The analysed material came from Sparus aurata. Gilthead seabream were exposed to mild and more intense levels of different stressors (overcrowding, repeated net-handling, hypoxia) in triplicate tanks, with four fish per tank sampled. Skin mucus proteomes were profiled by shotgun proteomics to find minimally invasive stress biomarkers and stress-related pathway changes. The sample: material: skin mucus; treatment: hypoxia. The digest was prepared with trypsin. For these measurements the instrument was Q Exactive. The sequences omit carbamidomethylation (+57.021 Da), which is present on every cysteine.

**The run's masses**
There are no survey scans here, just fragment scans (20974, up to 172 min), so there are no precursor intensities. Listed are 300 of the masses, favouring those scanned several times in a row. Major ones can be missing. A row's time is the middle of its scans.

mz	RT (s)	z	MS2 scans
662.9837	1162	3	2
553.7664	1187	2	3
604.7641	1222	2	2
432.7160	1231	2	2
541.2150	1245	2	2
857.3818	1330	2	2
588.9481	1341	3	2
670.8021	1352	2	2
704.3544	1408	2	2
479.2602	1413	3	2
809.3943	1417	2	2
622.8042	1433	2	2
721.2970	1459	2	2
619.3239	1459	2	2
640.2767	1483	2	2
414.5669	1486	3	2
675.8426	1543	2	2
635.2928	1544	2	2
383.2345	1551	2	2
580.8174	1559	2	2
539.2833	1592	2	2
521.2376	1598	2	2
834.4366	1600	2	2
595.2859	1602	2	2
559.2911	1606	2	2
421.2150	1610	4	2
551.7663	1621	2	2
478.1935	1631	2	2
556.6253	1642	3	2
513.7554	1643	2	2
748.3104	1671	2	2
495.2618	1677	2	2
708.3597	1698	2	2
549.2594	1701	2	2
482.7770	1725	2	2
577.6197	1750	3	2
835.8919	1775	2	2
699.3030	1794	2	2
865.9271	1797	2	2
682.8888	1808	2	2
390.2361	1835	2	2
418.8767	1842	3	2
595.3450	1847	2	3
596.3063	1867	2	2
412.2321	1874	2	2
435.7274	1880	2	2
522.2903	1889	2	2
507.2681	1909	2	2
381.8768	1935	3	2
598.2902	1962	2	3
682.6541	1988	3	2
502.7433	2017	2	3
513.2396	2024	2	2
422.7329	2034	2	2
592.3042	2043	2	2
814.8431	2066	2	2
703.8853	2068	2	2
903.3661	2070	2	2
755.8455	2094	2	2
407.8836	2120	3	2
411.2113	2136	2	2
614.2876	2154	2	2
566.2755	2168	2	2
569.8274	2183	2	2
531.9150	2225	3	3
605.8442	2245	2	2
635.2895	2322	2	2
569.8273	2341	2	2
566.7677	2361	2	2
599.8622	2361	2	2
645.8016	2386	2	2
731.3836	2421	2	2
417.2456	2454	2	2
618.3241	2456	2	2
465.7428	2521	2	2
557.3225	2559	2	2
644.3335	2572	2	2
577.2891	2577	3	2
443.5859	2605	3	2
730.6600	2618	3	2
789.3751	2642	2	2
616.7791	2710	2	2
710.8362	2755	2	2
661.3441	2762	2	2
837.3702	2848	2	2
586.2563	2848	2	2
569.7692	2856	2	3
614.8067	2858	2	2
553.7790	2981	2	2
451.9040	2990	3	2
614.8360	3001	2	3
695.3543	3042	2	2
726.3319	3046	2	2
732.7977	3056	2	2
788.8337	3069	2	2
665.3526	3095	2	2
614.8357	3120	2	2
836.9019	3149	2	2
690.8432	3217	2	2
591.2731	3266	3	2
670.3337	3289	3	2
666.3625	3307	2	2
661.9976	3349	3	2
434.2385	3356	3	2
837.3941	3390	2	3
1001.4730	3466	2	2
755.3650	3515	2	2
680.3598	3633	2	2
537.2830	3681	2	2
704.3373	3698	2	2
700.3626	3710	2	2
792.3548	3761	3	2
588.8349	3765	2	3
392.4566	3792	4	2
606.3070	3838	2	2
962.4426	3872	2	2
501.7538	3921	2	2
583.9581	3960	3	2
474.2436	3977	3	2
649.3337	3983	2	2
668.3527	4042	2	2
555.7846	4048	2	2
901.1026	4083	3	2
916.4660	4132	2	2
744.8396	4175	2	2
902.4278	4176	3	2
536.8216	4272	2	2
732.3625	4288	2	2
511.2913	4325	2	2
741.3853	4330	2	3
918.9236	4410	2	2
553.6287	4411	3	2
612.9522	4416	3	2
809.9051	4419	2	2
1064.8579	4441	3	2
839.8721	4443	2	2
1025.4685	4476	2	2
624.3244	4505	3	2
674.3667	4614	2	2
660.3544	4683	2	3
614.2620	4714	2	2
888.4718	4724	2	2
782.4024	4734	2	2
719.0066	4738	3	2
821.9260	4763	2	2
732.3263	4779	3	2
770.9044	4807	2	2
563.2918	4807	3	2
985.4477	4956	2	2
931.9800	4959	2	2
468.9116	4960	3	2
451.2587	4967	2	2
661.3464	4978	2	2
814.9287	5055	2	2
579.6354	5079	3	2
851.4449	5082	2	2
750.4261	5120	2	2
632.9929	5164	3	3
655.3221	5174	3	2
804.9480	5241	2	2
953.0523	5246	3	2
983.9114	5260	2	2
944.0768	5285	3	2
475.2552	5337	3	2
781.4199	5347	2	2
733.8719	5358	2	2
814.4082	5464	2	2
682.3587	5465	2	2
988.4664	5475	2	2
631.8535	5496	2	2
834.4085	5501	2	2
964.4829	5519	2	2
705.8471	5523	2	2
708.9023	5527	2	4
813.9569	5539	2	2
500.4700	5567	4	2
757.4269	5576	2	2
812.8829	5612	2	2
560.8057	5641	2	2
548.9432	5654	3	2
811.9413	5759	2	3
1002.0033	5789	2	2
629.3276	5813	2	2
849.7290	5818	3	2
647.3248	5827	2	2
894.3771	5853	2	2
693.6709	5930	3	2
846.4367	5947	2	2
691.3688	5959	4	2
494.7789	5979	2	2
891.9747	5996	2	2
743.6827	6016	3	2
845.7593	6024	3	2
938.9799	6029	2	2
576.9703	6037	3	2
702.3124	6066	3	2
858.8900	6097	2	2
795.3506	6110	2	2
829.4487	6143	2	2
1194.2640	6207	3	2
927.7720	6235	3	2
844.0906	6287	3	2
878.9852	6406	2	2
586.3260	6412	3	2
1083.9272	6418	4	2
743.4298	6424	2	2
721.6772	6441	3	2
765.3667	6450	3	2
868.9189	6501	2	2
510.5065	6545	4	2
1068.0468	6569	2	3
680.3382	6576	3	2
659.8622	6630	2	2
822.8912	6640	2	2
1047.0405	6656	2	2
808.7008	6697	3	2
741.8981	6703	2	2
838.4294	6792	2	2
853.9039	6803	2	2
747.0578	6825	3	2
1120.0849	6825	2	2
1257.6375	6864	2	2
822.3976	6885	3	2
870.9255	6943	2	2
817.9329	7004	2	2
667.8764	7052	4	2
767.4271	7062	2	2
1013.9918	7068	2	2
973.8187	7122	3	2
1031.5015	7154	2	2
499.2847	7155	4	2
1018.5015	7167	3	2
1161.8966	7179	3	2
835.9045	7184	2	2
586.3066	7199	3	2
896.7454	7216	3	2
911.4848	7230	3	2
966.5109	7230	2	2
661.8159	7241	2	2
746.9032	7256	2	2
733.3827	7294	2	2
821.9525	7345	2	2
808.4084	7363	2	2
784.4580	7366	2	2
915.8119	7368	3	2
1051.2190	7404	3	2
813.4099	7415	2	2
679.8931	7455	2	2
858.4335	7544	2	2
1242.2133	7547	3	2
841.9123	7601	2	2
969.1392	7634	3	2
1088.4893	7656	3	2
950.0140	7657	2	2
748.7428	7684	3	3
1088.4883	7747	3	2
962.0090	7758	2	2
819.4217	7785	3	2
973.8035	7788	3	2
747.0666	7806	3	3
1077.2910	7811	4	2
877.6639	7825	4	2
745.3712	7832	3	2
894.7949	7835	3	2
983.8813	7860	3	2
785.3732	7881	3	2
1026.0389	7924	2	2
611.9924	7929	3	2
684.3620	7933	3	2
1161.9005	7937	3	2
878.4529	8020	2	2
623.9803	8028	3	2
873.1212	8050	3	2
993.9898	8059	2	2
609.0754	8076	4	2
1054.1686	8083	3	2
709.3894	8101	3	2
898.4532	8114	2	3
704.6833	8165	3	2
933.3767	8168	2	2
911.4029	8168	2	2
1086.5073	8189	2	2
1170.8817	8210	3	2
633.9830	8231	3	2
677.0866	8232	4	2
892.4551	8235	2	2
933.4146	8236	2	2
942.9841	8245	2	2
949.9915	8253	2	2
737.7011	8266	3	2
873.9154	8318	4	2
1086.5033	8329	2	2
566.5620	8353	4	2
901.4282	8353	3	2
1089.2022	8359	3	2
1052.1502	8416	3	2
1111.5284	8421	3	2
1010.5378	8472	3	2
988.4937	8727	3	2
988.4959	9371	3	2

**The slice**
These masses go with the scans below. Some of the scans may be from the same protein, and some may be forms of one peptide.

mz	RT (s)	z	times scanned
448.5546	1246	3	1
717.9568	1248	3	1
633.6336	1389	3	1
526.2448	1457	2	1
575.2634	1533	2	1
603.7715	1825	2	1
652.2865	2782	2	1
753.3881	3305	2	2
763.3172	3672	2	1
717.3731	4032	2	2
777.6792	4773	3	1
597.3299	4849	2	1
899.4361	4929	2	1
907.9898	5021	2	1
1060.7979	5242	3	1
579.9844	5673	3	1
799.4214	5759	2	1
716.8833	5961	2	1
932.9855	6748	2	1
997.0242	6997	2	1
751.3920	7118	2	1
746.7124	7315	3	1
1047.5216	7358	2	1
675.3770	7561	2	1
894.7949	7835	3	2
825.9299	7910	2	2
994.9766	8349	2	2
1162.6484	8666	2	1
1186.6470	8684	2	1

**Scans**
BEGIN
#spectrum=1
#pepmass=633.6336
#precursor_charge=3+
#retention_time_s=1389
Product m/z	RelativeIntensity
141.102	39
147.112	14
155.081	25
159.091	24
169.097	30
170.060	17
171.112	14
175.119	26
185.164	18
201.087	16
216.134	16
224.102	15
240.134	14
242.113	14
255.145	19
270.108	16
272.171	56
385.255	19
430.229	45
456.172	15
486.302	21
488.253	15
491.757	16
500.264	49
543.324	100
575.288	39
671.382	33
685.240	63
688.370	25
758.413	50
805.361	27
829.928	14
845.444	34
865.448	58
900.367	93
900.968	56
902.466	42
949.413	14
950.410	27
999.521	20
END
Putative IDs:
#1 KSPGDADGGDPGSSQGTLPR, probability 0.99
Source protein: Uncharacterized LOC115591284 (LOC115591284, A0A671UTC1)
Fragment ions: {"y1": 175.119, "y2": 272.171, "y3": 385.255, "y4": 486.302, "y5": 543.324, "y6": 671.382, "y7": 758.413, "y8": 845.444, "y9": 902.466, "y10": 999.521, "y10++": 500.264, "b2": 216.134, "b10": 900.367, "y2-NH3": 255.145, "b18-H2O++": 805.361, "internal PG": 155.081, "internal SPG-H2O": 224.102, "internal SPG": 242.113, "internal PGD": 270.108, "internal PGDAD": 456.172}

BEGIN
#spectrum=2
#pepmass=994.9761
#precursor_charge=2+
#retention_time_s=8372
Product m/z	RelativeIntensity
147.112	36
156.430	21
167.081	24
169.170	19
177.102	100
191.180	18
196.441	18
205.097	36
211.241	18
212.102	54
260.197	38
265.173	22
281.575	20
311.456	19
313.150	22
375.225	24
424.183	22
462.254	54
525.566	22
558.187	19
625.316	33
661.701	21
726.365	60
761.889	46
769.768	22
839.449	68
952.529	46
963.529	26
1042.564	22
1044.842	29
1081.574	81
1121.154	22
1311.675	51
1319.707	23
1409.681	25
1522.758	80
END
Putative IDs:
#1 GFFDPNTEEILTYSDLK, probability 0.99
Source protein: Desmoplakin b (LOC115591463, A0A671W225)
Fragment ions: {"y1": 147.112, "y2": 260.197, "y3": 375.225, "y4": 462.254, "y5": 625.316, "y6": 726.365, "y7": 839.449, "y8": 952.529, "y9": 1081.574, "y11": 1311.675, "y13": 1522.758, "y13++": 761.889, "b2": 205.097, "a2": 177.102, "internal PN": 212.102, "internal PNT": 313.150}

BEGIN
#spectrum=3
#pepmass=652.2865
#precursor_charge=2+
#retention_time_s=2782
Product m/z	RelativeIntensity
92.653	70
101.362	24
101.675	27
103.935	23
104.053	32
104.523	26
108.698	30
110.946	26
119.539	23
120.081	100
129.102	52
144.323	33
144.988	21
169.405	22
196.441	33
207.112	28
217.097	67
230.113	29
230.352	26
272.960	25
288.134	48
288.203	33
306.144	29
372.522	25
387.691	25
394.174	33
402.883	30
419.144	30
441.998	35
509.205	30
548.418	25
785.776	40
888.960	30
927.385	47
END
Putative IDs:
#1 FSAASMTVDCSK, probability 0.90
Source protein: GTPase IMAP family member 4-like (LOC115595766, A0A671XD59)
Fragment ions: {"y3": 394.174, "y4": 509.205, "y8": 927.385, "b3": 306.144, "y1-H2O": 129.102, "b2-H2O": 217.097, "b3-H2O": 288.134, "a2": 207.112, "internal SAA": 230.113, "immonium M": 104.053, "immonium F": 120.081}

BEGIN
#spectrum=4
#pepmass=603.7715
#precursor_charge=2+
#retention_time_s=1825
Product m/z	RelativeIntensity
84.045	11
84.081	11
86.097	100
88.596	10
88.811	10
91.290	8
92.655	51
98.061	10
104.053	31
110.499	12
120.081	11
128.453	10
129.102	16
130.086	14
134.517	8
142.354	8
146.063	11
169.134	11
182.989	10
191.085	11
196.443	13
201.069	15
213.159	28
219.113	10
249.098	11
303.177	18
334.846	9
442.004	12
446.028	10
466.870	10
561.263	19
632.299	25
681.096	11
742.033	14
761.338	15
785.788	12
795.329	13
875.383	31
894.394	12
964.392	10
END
Putative IDs:
#1 MSINEAEEQR, probability 0.90
Source protein: a variant or close relative of Desmoplakin b (LOC115591463, A0A671W225)
Fragment ions: {"y2": 303.177, "y4": 561.263, "y5": 632.299, "y6": 761.338, "y7": 875.383, "b2-H2O": 201.069, "a2": 191.085, "immonium E-H2O": 84.045, "immonium L/I": 86.097, "immonium M": 104.053}

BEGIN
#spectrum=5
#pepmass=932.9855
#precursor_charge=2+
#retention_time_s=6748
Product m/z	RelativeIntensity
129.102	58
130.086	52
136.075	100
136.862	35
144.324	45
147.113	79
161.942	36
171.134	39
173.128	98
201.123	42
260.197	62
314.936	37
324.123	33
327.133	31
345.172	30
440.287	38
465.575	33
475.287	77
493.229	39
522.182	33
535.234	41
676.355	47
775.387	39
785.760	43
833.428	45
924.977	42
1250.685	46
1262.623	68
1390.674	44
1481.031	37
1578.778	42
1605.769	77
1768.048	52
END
Putative IDs:
#1 SIYEEELRELQSQIK, probability 0.90
Source protein: Cytoskeletal type II keratin 8 (A0A1S6JYS2)
Fragment ions: {"y1": 147.113, "y2": 260.197, "y4": 475.287, "b2": 201.123, "b4": 493.229, "b10": 1262.623, "b11": 1390.674, "b13": 1605.769, "y1-H2O": 129.102, "y1-NH3": 130.086, "a2": 173.128, "immonium Y": 136.075}

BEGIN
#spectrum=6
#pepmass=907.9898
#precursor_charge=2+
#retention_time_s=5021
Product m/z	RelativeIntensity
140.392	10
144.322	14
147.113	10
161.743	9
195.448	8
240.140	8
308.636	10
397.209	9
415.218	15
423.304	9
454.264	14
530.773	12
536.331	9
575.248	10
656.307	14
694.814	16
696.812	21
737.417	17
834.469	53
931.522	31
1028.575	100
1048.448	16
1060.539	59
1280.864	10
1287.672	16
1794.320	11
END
Putative IDs:
#1 TLAEICVPPPPPTPTPK, probability 0.90
Source protein: Uncharacterized LOC115591284 (LOC115591284, A0A671UTC1)
Fragment ions: {"y1": 147.113, "y7": 737.417, "y8": 834.469, "y9": 931.522, "y10": 1028.575, "y12": 1287.672, "b4": 415.218, "b4-H2O": 397.209, "b10-H2O": 1060.539}

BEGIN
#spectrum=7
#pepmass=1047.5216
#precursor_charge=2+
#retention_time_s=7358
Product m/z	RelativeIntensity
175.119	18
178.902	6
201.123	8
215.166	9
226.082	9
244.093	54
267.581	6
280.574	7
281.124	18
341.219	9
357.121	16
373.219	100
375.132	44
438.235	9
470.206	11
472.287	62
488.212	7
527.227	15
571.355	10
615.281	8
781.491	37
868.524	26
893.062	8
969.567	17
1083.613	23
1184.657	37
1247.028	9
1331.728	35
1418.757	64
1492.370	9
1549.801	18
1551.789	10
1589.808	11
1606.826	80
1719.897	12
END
Putative IDs:
#1 ENMIGMSFTNTSPLVVPTR, probability 0.99
Source protein: Uncharacterized oxidoreductase YjmC-like (LOC115587339, A0A671UD72)
Fragment ions: {"y1": 175.119, "y3": 373.219, "y4": 472.287, "y5": 571.355, "y7": 781.491, "y8": 868.524, "y9": 969.567, "y10": 1083.613, "y11": 1184.657, "y12": 1331.728, "y13": 1418.757, "y14": 1549.801, "y15": 1606.826, "y16": 1719.897, "b2": 244.093, "b3": 375.132, "b4": 488.212, "y15-NH3": 1589.808, "b2-H2O": 226.082, "b3-H2O": 357.121, "b4-H2O": 470.206, "b5-H2O": 527.227}

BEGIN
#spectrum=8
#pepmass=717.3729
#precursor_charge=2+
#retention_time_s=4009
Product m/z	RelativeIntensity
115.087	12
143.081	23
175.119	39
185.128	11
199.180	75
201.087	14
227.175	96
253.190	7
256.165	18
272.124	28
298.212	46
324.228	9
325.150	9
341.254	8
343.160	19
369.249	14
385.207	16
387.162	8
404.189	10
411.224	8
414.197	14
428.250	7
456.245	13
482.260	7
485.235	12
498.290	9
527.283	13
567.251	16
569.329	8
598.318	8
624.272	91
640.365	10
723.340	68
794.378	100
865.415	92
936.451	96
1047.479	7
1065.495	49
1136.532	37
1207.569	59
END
Putative IDs:
#1 LLAAEAAAVGYNDR, probability 0.99
Source protein: Desmoplakin b (LOC115591463, A0A671W225)
Fragment ions: {"y1": 175.119, "y3": 404.189, "y4": 567.251, "y5": 624.272, "y6": 723.340, "y7": 794.378, "y8": 865.415, "y9": 936.451, "y10": 1065.495, "y11": 1136.532, "y12": 1207.569, "b2": 227.175, "b3": 298.212, "b4": 369.249, "b5": 498.290, "b6": 569.329, "b7": 640.365, "y3-NH3": 387.162, "y10-H2O": 1047.479, "a2": 199.180, "a4": 341.254, "internal AA-CO": 115.087, "internal AA": 143.081, "internal LA": 185.128, "internal AE": 201.087, "internal LAA": 256.165, "internal AAE": 272.124, "internal AAEA": 343.160, "internal LAAE": 385.207}

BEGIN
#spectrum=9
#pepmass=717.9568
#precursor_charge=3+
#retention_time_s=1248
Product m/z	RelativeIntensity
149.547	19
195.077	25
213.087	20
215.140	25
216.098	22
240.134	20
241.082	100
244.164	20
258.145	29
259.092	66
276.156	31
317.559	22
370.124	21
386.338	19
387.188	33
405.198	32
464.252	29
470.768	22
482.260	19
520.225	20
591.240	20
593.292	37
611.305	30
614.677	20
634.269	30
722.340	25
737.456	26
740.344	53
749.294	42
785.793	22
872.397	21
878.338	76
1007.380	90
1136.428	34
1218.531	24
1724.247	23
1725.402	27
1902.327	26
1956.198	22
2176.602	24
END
Putative IDs:
#1 EIKEEEEEEEEDNDEEK, probability 0.99
Source protein: Spliceosome associated factor 1, recruiter of U4/U6.U5 tri-snRNP (sart1, A0A671YAQ5)
Fragment ions: {"y2": 276.156, "y3": 405.198, "y4": 520.225, "y5": 634.269, "y6": 749.294, "y7": 878.338, "y8": 1007.380, "y9": 1136.428, "y2-H2O": 258.145, "y3-H2O": 387.188, "b4-H2O": 482.260, "b5-H2O": 611.305, "b6-H2O": 740.344, "a2": 215.140, "internal EE-H2O": 241.082, "internal EE": 259.092}

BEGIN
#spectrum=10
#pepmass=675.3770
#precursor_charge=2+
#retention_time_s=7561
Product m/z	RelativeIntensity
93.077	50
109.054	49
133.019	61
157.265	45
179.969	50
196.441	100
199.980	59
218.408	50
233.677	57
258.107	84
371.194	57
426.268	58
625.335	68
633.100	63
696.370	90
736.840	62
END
Putative IDs:
#1 ADAIAVIAPSFFK, probability 0.85
Source protein: N-acetylneuraminate lyase (npl, A0A671X4G8)
Fragment ions: {"y5": 625.335, "y6": 696.370, "b3": 258.107, "b4": 371.194}

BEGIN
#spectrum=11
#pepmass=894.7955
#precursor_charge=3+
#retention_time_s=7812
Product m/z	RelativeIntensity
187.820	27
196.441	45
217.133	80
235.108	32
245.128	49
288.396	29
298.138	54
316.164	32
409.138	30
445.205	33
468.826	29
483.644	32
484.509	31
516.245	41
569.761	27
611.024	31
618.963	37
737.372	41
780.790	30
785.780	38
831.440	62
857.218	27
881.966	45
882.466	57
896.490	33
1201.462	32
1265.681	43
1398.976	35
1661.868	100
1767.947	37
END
Putative IDs: unassigned

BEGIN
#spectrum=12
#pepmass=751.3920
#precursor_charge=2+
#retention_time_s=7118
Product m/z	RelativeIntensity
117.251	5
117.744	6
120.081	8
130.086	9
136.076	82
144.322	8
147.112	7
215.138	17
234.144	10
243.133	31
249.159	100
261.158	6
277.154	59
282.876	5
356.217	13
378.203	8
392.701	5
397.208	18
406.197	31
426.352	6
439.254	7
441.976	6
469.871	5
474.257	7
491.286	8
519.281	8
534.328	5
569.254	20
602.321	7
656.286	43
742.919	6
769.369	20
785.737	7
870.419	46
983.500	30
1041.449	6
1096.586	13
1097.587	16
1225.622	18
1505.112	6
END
Putative IDs:
#1 YLELLTLSGDYSK, probability 0.99
Source protein: Desmoplakin b (LOC115591463, A0A671W225)
Fragment ions: {"y1": 147.112, "y2": 234.144, "y3": 397.208, "y5": 569.254, "y6": 656.286, "y7": 769.369, "y8": 870.419, "y9": 983.500, "y10": 1096.586, "y11": 1225.622, "b2": 277.154, "b3": 406.197, "b4": 519.281, "y1-NH3": 130.086, "a2": 249.159, "a3": 378.203, "a4": 491.286, "internal LT": 215.138, "internal LE": 243.133, "internal LEL": 356.217, "immonium Y": 136.076, "y10 isotope": 1097.587}

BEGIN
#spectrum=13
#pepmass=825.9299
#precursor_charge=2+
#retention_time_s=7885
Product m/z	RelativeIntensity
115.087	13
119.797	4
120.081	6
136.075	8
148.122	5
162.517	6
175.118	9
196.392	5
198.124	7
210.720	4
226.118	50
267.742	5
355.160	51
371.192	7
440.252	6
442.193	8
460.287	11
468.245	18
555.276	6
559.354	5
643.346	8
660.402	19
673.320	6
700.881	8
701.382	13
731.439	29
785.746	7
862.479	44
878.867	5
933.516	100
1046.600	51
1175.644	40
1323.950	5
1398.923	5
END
Putative IDs:
#1 YSPQEIAMATVTALR, probability 0.99
Source protein: Fructose-bisphosphate aldolase (ALDOA, A0A671VEZ0)
Fragment ions: {"y1": 175.118, "y4": 460.287, "y5": 559.354, "y6": 660.402, "y7": 731.439, "y8": 862.479, "y9": 933.516, "y10": 1046.600, "y11": 1175.644, "y13++": 700.881, "y12-H2O++": 643.346, "internal PQ-CO": 198.124, "internal PQ": 226.118, "internal PQE": 355.160, "internal QEI": 371.192, "internal SPQE": 442.193, "internal PQEI": 468.245, "immonium Y": 136.075}

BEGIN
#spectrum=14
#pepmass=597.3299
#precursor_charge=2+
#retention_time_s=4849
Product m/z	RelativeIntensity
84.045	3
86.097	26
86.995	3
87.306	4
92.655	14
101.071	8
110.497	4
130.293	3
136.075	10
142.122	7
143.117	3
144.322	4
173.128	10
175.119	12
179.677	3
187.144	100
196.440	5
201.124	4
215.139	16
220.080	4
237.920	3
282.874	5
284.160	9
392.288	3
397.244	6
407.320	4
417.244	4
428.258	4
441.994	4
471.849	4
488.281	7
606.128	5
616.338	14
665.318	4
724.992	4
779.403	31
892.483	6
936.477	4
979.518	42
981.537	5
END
Putative IDs:
#1 TISLYQAIER, probability 0.99
Source protein: Desmoplakin b (LOC115591463, A0A671W225)
Fragment ions: {"y1": 175.119, "y3": 417.244, "y4": 488.281, "y5": 616.338, "y6": 779.403, "y7": 892.483, "y8": 979.518, "b2": 215.139, "b3-H2O": 284.160, "b4-H2O": 397.244, "a2": 187.144, "internal IS-CO": 173.128, "internal IS": 201.124, "immonium E-H2O": 84.045, "immonium L/I": 86.097, "immonium Q": 101.071, "immonium Y": 136.075}

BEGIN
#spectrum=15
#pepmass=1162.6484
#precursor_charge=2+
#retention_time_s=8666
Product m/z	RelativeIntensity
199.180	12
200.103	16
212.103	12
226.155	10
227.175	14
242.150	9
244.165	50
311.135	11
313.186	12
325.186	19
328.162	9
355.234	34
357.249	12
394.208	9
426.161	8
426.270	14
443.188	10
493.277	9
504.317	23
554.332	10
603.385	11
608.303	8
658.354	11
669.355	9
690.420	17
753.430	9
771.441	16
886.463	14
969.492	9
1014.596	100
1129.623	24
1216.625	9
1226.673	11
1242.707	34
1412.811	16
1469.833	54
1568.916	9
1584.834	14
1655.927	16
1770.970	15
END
Putative IDs:
#1 LLQAQDSVGGILDPNLSVFLPK, probability 0.99
Source protein: Desmoplakin b (LOC115591463, A0A671W225)
Fragment ions: {"y2": 244.165, "y3": 357.249, "y4": 504.317, "y5": 603.385, "y6": 690.420, "y9": 1014.596, "y10": 1129.623, "y11": 1242.707, "y13": 1412.811, "y14": 1469.833, "y15": 1568.916, "y16": 1655.927, "y17": 1770.970, "b2": 227.175, "b3": 355.234, "b4": 426.270, "b5": 554.332, "b6": 669.355, "b10": 969.492, "y2-H2O": 226.155, "a2": 199.180, "internal QA": 200.103, "internal PN": 212.103, "internal LQ": 242.150, "internal LQA": 313.186, "internal PNL": 325.186, "internal QAQ": 328.162, "internal QAQD": 443.188, "internal PNLSVF": 658.354}

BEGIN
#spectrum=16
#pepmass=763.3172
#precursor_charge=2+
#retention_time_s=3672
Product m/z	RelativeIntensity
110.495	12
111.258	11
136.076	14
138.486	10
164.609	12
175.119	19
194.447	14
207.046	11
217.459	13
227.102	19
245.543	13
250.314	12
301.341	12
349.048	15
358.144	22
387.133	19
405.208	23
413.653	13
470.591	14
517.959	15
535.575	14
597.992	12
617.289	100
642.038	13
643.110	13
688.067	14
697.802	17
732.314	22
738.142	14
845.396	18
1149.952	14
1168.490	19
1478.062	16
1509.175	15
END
Putative IDs:
#1 MPECYLDPDTER, probability 0.99
Source protein: Desmoplakin b (LOC115591463, A0A671W225)
Fragment ions: {"y1": 175.119, "y3": 405.208, "y5": 617.289, "y6": 732.314, "y7": 845.396, "y9": 1168.490, "y11++": 697.802, "b3": 358.144, "internal PE": 227.102, "internal PEC": 387.133, "immonium Y": 136.076}

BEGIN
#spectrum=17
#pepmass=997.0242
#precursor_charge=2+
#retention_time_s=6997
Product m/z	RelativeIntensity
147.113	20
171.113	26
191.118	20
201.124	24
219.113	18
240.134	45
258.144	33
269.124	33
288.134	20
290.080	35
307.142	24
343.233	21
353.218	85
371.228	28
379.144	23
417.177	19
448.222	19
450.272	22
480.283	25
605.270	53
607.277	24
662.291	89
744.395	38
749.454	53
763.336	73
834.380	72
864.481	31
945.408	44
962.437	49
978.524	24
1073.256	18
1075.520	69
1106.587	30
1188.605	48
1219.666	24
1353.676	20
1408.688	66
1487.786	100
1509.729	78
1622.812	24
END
Putative IDs:
#1 AVSILTGYLIQATGPNSCK, probability 0.99
Source protein: START domain-containing protein 10 (stard14, A0A671UNT3)
Fragment ions: {"y1": 147.113, "y2": 307.142, "y5": 605.270, "y6": 662.291, "y7": 763.336, "y8": 834.380, "y9": 962.437, "y10": 1075.520, "y11": 1188.605, "y13": 1408.688, "y14": 1509.729, "y15": 1622.812, "b2": 171.113, "b3": 258.144, "b4": 371.228, "y9-NH3": 945.408, "b3-H2O": 240.134, "b4-H2O": 353.218, "a4": 343.233, "internal SI": 201.124, "internal GPN": 269.124}

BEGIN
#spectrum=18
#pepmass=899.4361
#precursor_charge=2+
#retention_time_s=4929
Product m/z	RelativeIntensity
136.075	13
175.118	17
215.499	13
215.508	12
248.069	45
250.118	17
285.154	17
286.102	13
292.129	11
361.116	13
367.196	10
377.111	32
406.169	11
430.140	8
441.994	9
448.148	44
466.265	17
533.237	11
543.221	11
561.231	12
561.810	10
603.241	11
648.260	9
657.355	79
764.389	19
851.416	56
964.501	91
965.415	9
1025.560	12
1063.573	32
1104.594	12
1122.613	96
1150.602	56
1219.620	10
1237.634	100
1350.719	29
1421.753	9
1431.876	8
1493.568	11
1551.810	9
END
Putative IDs:
#1 SCEALSSVLSSQSSSLR, probability 0.50
#2 SCEALSSVISSQSSSLR, probability 0.50
The sequence fits with Ile and with Leu.
Source protein: NACHT domain-containing protein (A0A671WF72)
Fragment ions under the best match: {"y1": 175.118, "y7": 764.389, "y8": 851.416, "y9": 964.501, "y10": 1063.573, "y11": 1150.602, "y12": 1237.634, "y13": 1350.719, "y14": 1421.753, "b2": 248.069, "b3": 377.111, "b4": 448.148, "b5": 561.231, "b6": 648.260, "y12-H2O": 1219.620, "b4-H2O": 430.140, "b5-H2O": 543.221, "a5": 533.237, "internal CEA": 361.116}

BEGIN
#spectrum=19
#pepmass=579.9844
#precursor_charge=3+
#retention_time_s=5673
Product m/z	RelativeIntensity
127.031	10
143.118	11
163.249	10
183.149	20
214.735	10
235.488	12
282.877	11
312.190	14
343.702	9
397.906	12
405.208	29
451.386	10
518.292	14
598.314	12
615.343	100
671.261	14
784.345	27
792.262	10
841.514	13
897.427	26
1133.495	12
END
Putative IDs:
#1 TESHTDLILLPITER, probability 0.90
Source protein: Desmoplakin b (LOC115591463, A0A671W225)
Fragment ions: {"y3": 405.208, "y4": 518.292, "y5": 615.343, "y7": 841.514, "b6": 671.261, "b7": 784.345, "b8": 897.427, "y5-NH3": 598.314, "internal PIT": 312.190}

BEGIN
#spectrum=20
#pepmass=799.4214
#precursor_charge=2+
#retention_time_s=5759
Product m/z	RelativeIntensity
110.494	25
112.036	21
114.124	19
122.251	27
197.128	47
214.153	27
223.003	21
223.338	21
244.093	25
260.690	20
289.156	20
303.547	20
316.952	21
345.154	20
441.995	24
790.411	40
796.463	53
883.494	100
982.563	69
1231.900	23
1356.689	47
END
Putative IDs:
#1 QLMNEVSGLSLGPPR, probability 0.90
Source protein: N-acetylneuraminate lyase (npl, A0A671X4G8)
Fragment ions: {"y8": 796.463, "y9": 883.494, "y10": 982.563, "y13": 1356.689, "a2": 214.153, "precursor-H2O++": 790.411, "internal NE": 244.093}

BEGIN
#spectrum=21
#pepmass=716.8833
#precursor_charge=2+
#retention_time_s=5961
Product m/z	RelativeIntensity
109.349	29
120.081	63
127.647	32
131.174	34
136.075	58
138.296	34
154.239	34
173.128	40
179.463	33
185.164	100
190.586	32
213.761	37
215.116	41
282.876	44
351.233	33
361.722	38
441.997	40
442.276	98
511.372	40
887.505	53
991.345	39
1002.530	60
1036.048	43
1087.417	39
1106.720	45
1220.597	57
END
Putative IDs:
#1 IVSMDANFIPVAR, probability 0.90
Source protein: Alpha-2-macroglobulin-like (LOC115569121, A0A671ULM8)
Fragment ions: {"y4": 442.276, "y8": 887.505, "y9": 1002.530, "y11": 1220.597, "a2": 185.164, "immonium F": 120.081}

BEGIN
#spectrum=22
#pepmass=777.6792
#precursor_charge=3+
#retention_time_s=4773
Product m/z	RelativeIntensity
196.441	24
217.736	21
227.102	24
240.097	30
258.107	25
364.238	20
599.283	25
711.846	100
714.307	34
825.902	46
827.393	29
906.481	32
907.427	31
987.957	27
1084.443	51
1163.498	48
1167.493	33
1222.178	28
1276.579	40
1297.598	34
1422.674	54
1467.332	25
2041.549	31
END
Putative IDs:
#1 MPECYLDPDTERDASYGALK, probability 0.60
Source protein: Desmoplakin b (LOC115591463, A0A671W225), if the peptide is right
Fragment ions: {"y13": 1422.674, "y13++": 711.846, "y15++": 825.902, "y16++": 907.427, "b19-NH3++": 1084.443, "internal PDTER": 599.283, "internal PDTERD": 714.307}

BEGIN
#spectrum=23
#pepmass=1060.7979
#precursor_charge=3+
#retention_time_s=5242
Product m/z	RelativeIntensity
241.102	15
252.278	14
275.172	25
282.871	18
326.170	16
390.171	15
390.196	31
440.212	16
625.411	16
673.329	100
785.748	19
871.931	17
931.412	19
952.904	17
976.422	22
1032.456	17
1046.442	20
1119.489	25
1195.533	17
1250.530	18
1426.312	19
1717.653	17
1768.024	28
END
Putative IDs:
#1 ISNTEVSESAAPVENGDTEMSTEEPWDQK, probability 0.90
Source protein: G1 to S phase transition 1, like (gspt1l, A0A671V5N6)
Fragment ions: {"y2": 275.172, "y3": 390.196, "y5": 673.329, "y7": 931.412, "y8": 1032.456, "y9": 1119.489, "y10": 1250.530, "y18++": 1046.442, "internal PVE": 326.170, "internal PVEN": 440.212}

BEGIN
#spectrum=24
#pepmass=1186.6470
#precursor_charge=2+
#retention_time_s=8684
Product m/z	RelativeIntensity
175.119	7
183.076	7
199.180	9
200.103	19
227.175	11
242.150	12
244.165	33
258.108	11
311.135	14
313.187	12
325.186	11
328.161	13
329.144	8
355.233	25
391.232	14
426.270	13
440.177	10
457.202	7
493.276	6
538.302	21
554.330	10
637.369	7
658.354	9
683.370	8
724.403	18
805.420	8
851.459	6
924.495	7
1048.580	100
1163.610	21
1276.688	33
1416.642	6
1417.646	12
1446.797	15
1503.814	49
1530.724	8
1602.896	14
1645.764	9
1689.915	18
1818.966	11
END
Putative IDs:
#1 LLQAQESVGGILDPNLSVFFPK, probability 0.99
Source protein: Desmoplakin b (LOC115591463, A0A671W225)
Fragment ions: {"y2": 244.165, "y3": 391.232, "y4": 538.302, "y5": 637.369, "y6": 724.403, "y9": 1048.580, "y10": 1163.610, "y11": 1276.688, "y13": 1446.797, "y14": 1503.814, "y15": 1602.896, "y16": 1689.915, "y17": 1818.966, "b2": 227.175, "b3": 355.233, "b4": 426.270, "b5": 554.330, "b6": 683.370, "b8-H2O": 851.459, "a2": 199.180, "internal QA": 200.103, "internal LQ": 242.150, "internal QE": 258.108, "internal AQE-H2O": 311.135, "internal LQA": 313.187, "internal PNL": 325.186, "internal QAQ": 328.161, "internal AQE": 329.144, "internal QAQE": 457.202, "internal PNLSVF": 658.354}

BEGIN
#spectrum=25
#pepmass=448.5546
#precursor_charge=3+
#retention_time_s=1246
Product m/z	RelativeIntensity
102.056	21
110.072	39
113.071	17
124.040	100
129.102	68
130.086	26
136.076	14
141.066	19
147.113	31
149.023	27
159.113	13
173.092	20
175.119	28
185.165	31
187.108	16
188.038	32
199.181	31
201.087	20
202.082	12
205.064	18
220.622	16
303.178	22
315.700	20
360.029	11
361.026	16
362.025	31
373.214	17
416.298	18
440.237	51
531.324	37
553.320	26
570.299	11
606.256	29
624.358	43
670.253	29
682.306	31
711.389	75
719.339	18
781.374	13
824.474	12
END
Putative IDs:
#1 GM[Oxidation]GGSNLSAIHQR, probability 0.99
Source protein: Desmoplakin b (LOC115591463, A0A671W225)
Fragment ions: {"y1": 175.119, "y2": 303.178, "y3": 440.237, "y3++": 220.622, "y4": 553.320, "y5": 624.358, "y6": 711.389, "y7": 824.474, "y11++": 570.299, "b2": 205.064, "b2-CH4SO": 141.066, "internal GGS": 202.082, "immonium H": 110.072}

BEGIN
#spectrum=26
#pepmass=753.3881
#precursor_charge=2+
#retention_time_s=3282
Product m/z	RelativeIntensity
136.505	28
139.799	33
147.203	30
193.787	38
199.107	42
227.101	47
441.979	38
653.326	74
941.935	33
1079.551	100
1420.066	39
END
Putative IDs:
#1 EPSLDWKNFELK, probability 0.60
Source protein: DNA-dependent protein kinase catalytic subunit (PRKDC, A0A671UDM0), if the peptide is right
Fragment ions: {"y8": 1079.551, "b2": 227.101, "a2": 199.107}

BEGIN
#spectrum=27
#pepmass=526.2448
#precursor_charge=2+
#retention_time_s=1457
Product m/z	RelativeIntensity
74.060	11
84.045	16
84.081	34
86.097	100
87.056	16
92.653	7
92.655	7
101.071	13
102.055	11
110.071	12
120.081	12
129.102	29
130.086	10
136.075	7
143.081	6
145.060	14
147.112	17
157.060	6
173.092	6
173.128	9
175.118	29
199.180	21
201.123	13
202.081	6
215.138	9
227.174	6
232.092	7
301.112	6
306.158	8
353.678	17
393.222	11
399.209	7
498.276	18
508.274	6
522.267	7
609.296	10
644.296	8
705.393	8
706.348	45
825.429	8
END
Putative IDs:
#1 SGSNPSEAFR, probability 0.99
Source protein: Ubiquitin carboxyl-terminal hydrolase (USP5, A0A671YFJ7)
Fragment ions: {"y1": 175.118, "y3": 393.222, "y4": 522.267, "y5": 609.296, "y6": 706.348, "y6++": 353.678, "b2": 145.060, "b3": 232.092, "immonium E-H2O": 84.045, "immonium N": 87.056, "immonium E": 102.055, "immonium F": 120.081}

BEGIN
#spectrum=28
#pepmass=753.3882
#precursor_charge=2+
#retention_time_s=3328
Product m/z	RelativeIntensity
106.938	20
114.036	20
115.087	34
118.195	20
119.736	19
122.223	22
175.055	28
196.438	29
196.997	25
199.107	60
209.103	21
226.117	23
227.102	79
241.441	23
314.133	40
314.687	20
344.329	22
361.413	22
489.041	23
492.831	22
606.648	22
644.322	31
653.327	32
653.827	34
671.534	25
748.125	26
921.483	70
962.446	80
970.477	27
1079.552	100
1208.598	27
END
Putative IDs:
#1 EPSLDWKNFELK, probability 0.90
Source protein: DNA-dependent protein kinase catalytic subunit (PRKDC, A0A671UDM0)
Fragment ions: {"y8": 1079.552, "b2": 227.102, "b3": 314.133, "b8": 970.477, "a2": 199.107}

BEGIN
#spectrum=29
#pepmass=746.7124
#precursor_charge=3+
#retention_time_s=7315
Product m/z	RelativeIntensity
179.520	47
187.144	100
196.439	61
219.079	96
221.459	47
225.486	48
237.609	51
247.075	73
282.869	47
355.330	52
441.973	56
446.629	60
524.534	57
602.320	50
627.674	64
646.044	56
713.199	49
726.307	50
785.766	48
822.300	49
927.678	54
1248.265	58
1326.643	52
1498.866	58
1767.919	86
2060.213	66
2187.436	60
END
Putative IDs: no confident match

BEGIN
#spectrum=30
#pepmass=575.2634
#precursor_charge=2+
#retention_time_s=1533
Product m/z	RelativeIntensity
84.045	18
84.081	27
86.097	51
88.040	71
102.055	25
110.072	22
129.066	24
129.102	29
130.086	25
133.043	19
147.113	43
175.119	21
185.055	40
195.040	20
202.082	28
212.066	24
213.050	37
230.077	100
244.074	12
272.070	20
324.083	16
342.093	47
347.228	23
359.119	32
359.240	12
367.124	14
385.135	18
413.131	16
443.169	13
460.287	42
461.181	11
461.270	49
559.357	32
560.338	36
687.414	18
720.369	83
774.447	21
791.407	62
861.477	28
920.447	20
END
Putative IDs:
#1 DNEACVNSIK, probability 0.99
Source protein: Desmoplakin b (LOC115591463, A0A671W225)
Fragment ions: {"y1": 147.113, "y3": 347.228, "y4": 461.270, "y5": 560.338, "y6": 720.369, "y7": 791.407, "y8": 920.447, "b2": 230.077, "b3": 359.119, "y1-H2O": 129.102, "y1-NH3": 130.086, "b2-H2O": 212.066, "b2-NH3": 213.050, "b3-NH3": 342.093, "b4-NH3": 413.131, "a1": 88.040, "a2": 202.082, "internal CVNS": 461.181, "immonium E-H2O": 84.045, "immonium K-NH3": 84.081, "immonium L/I": 86.097, "immonium E": 102.055, "immonium C(cam)": 133.043}

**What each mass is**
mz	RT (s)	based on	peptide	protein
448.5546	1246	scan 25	GM[Oxidation]GGSNLSAIHQR	Desmoplakin b (A0A671W225)
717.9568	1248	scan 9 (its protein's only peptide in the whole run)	EIKEEEEEEEEDNDEEK	sart1 (rests on one peptide)
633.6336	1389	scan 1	KSPGDADGGDPGSSQGTLPR	Uncharacterized LOC115591284 (A0A671UTC1)
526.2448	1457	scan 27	SGSNPSEAFR	USP5
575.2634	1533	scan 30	DNEACVNSIK	Desmoplakin b (A0A671W225)
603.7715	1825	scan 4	MSINEAEEQR	a variant or close relative of Desmoplakin b (A0A671W225)
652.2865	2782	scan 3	FSAASMTVDCSK	GTPase IMAP family member 4-like (A0A671XD59)
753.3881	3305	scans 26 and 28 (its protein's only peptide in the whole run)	EPSLDWKNFELK	PRKDC (rests on one peptide)
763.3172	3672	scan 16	MPECYLDPDTER	Desmoplakin b (A0A671W225)
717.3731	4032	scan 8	LLAAEAAAVGYNDR	Desmoplakin b (A0A671W225)
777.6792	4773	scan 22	MPECYLDPDTERDASYGALK (uncertain)	Desmoplakin b (A0A671W225), if the peptide is right
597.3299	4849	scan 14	TISLYQAIER	Desmoplakin b (A0A671W225)
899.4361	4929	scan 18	SCEALSSVLSSQSSSLR (I or L uncertain)	NACHT domain-containing protein (A0A671WF72)
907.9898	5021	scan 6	TLAEICVPPPPPTPTPK	Uncharacterized LOC115591284 (A0A671UTC1)
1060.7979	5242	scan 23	ISNTEVSESAAPVENGDTEMSTEEPWDQK	gspt1l
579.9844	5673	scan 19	TESHTDLILLPITER	Desmoplakin b (A0A671W225)
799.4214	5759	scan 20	QLMNEVSGLSLGPPR	npl
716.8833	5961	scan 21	IVSMDANFIPVAR	Alpha-2-macroglobulin-like (A0A671ULM8)
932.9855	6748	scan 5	SIYEEELRELQSQIK	Cytoskeletal type II keratin 8 (A0A1S6JYS2)
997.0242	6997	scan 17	AVSILTGYLIQATGPNSCK	stard14
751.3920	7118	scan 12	YLELLTLSGDYSK	Desmoplakin b (A0A671W225)
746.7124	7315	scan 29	unlabelled	-
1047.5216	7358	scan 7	ENMIGMSFTNTSPLVVPTR	Uncharacterized oxidoreductase YjmC-like (A0A671UD72)
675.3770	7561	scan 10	ADAIAVIAPSFFK	npl
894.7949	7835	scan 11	unlabelled	-
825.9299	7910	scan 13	YSPQEIAMATVTALR	ALDOA
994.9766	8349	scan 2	GFFDPNTEEILTYSDLK	Desmoplakin b (A0A671W225)
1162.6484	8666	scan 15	LLQAQDSVGGILDPNLSVFLPK	Desmoplakin b (A0A671W225)
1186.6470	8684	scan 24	LLQAQESVGGILDPNLSVFFPK	Desmoplakin b (A0A671W225)

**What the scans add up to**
- Scans 1 and 6: 2 peptides of Uncharacterized LOC115591284 (LOC115591284, A0A671UTC1). These scans cover residues 951-967 and 1303-1322 of its 2029 residues.
- Scans 2, 4, 8, 12, 14, 15, 16, 19, 24, 25 and 30: 11 peptides of Desmoplakin b (LOC115591463, A0A671W225) or of its close relatives. Scan 22 may belong here too.
- Scans 10 and 20: 2 peptides of N-acetylneuraminate lyase (npl, A0A671X4G8). These scans cover residues 109-121 and 271-285 of its 310 residues.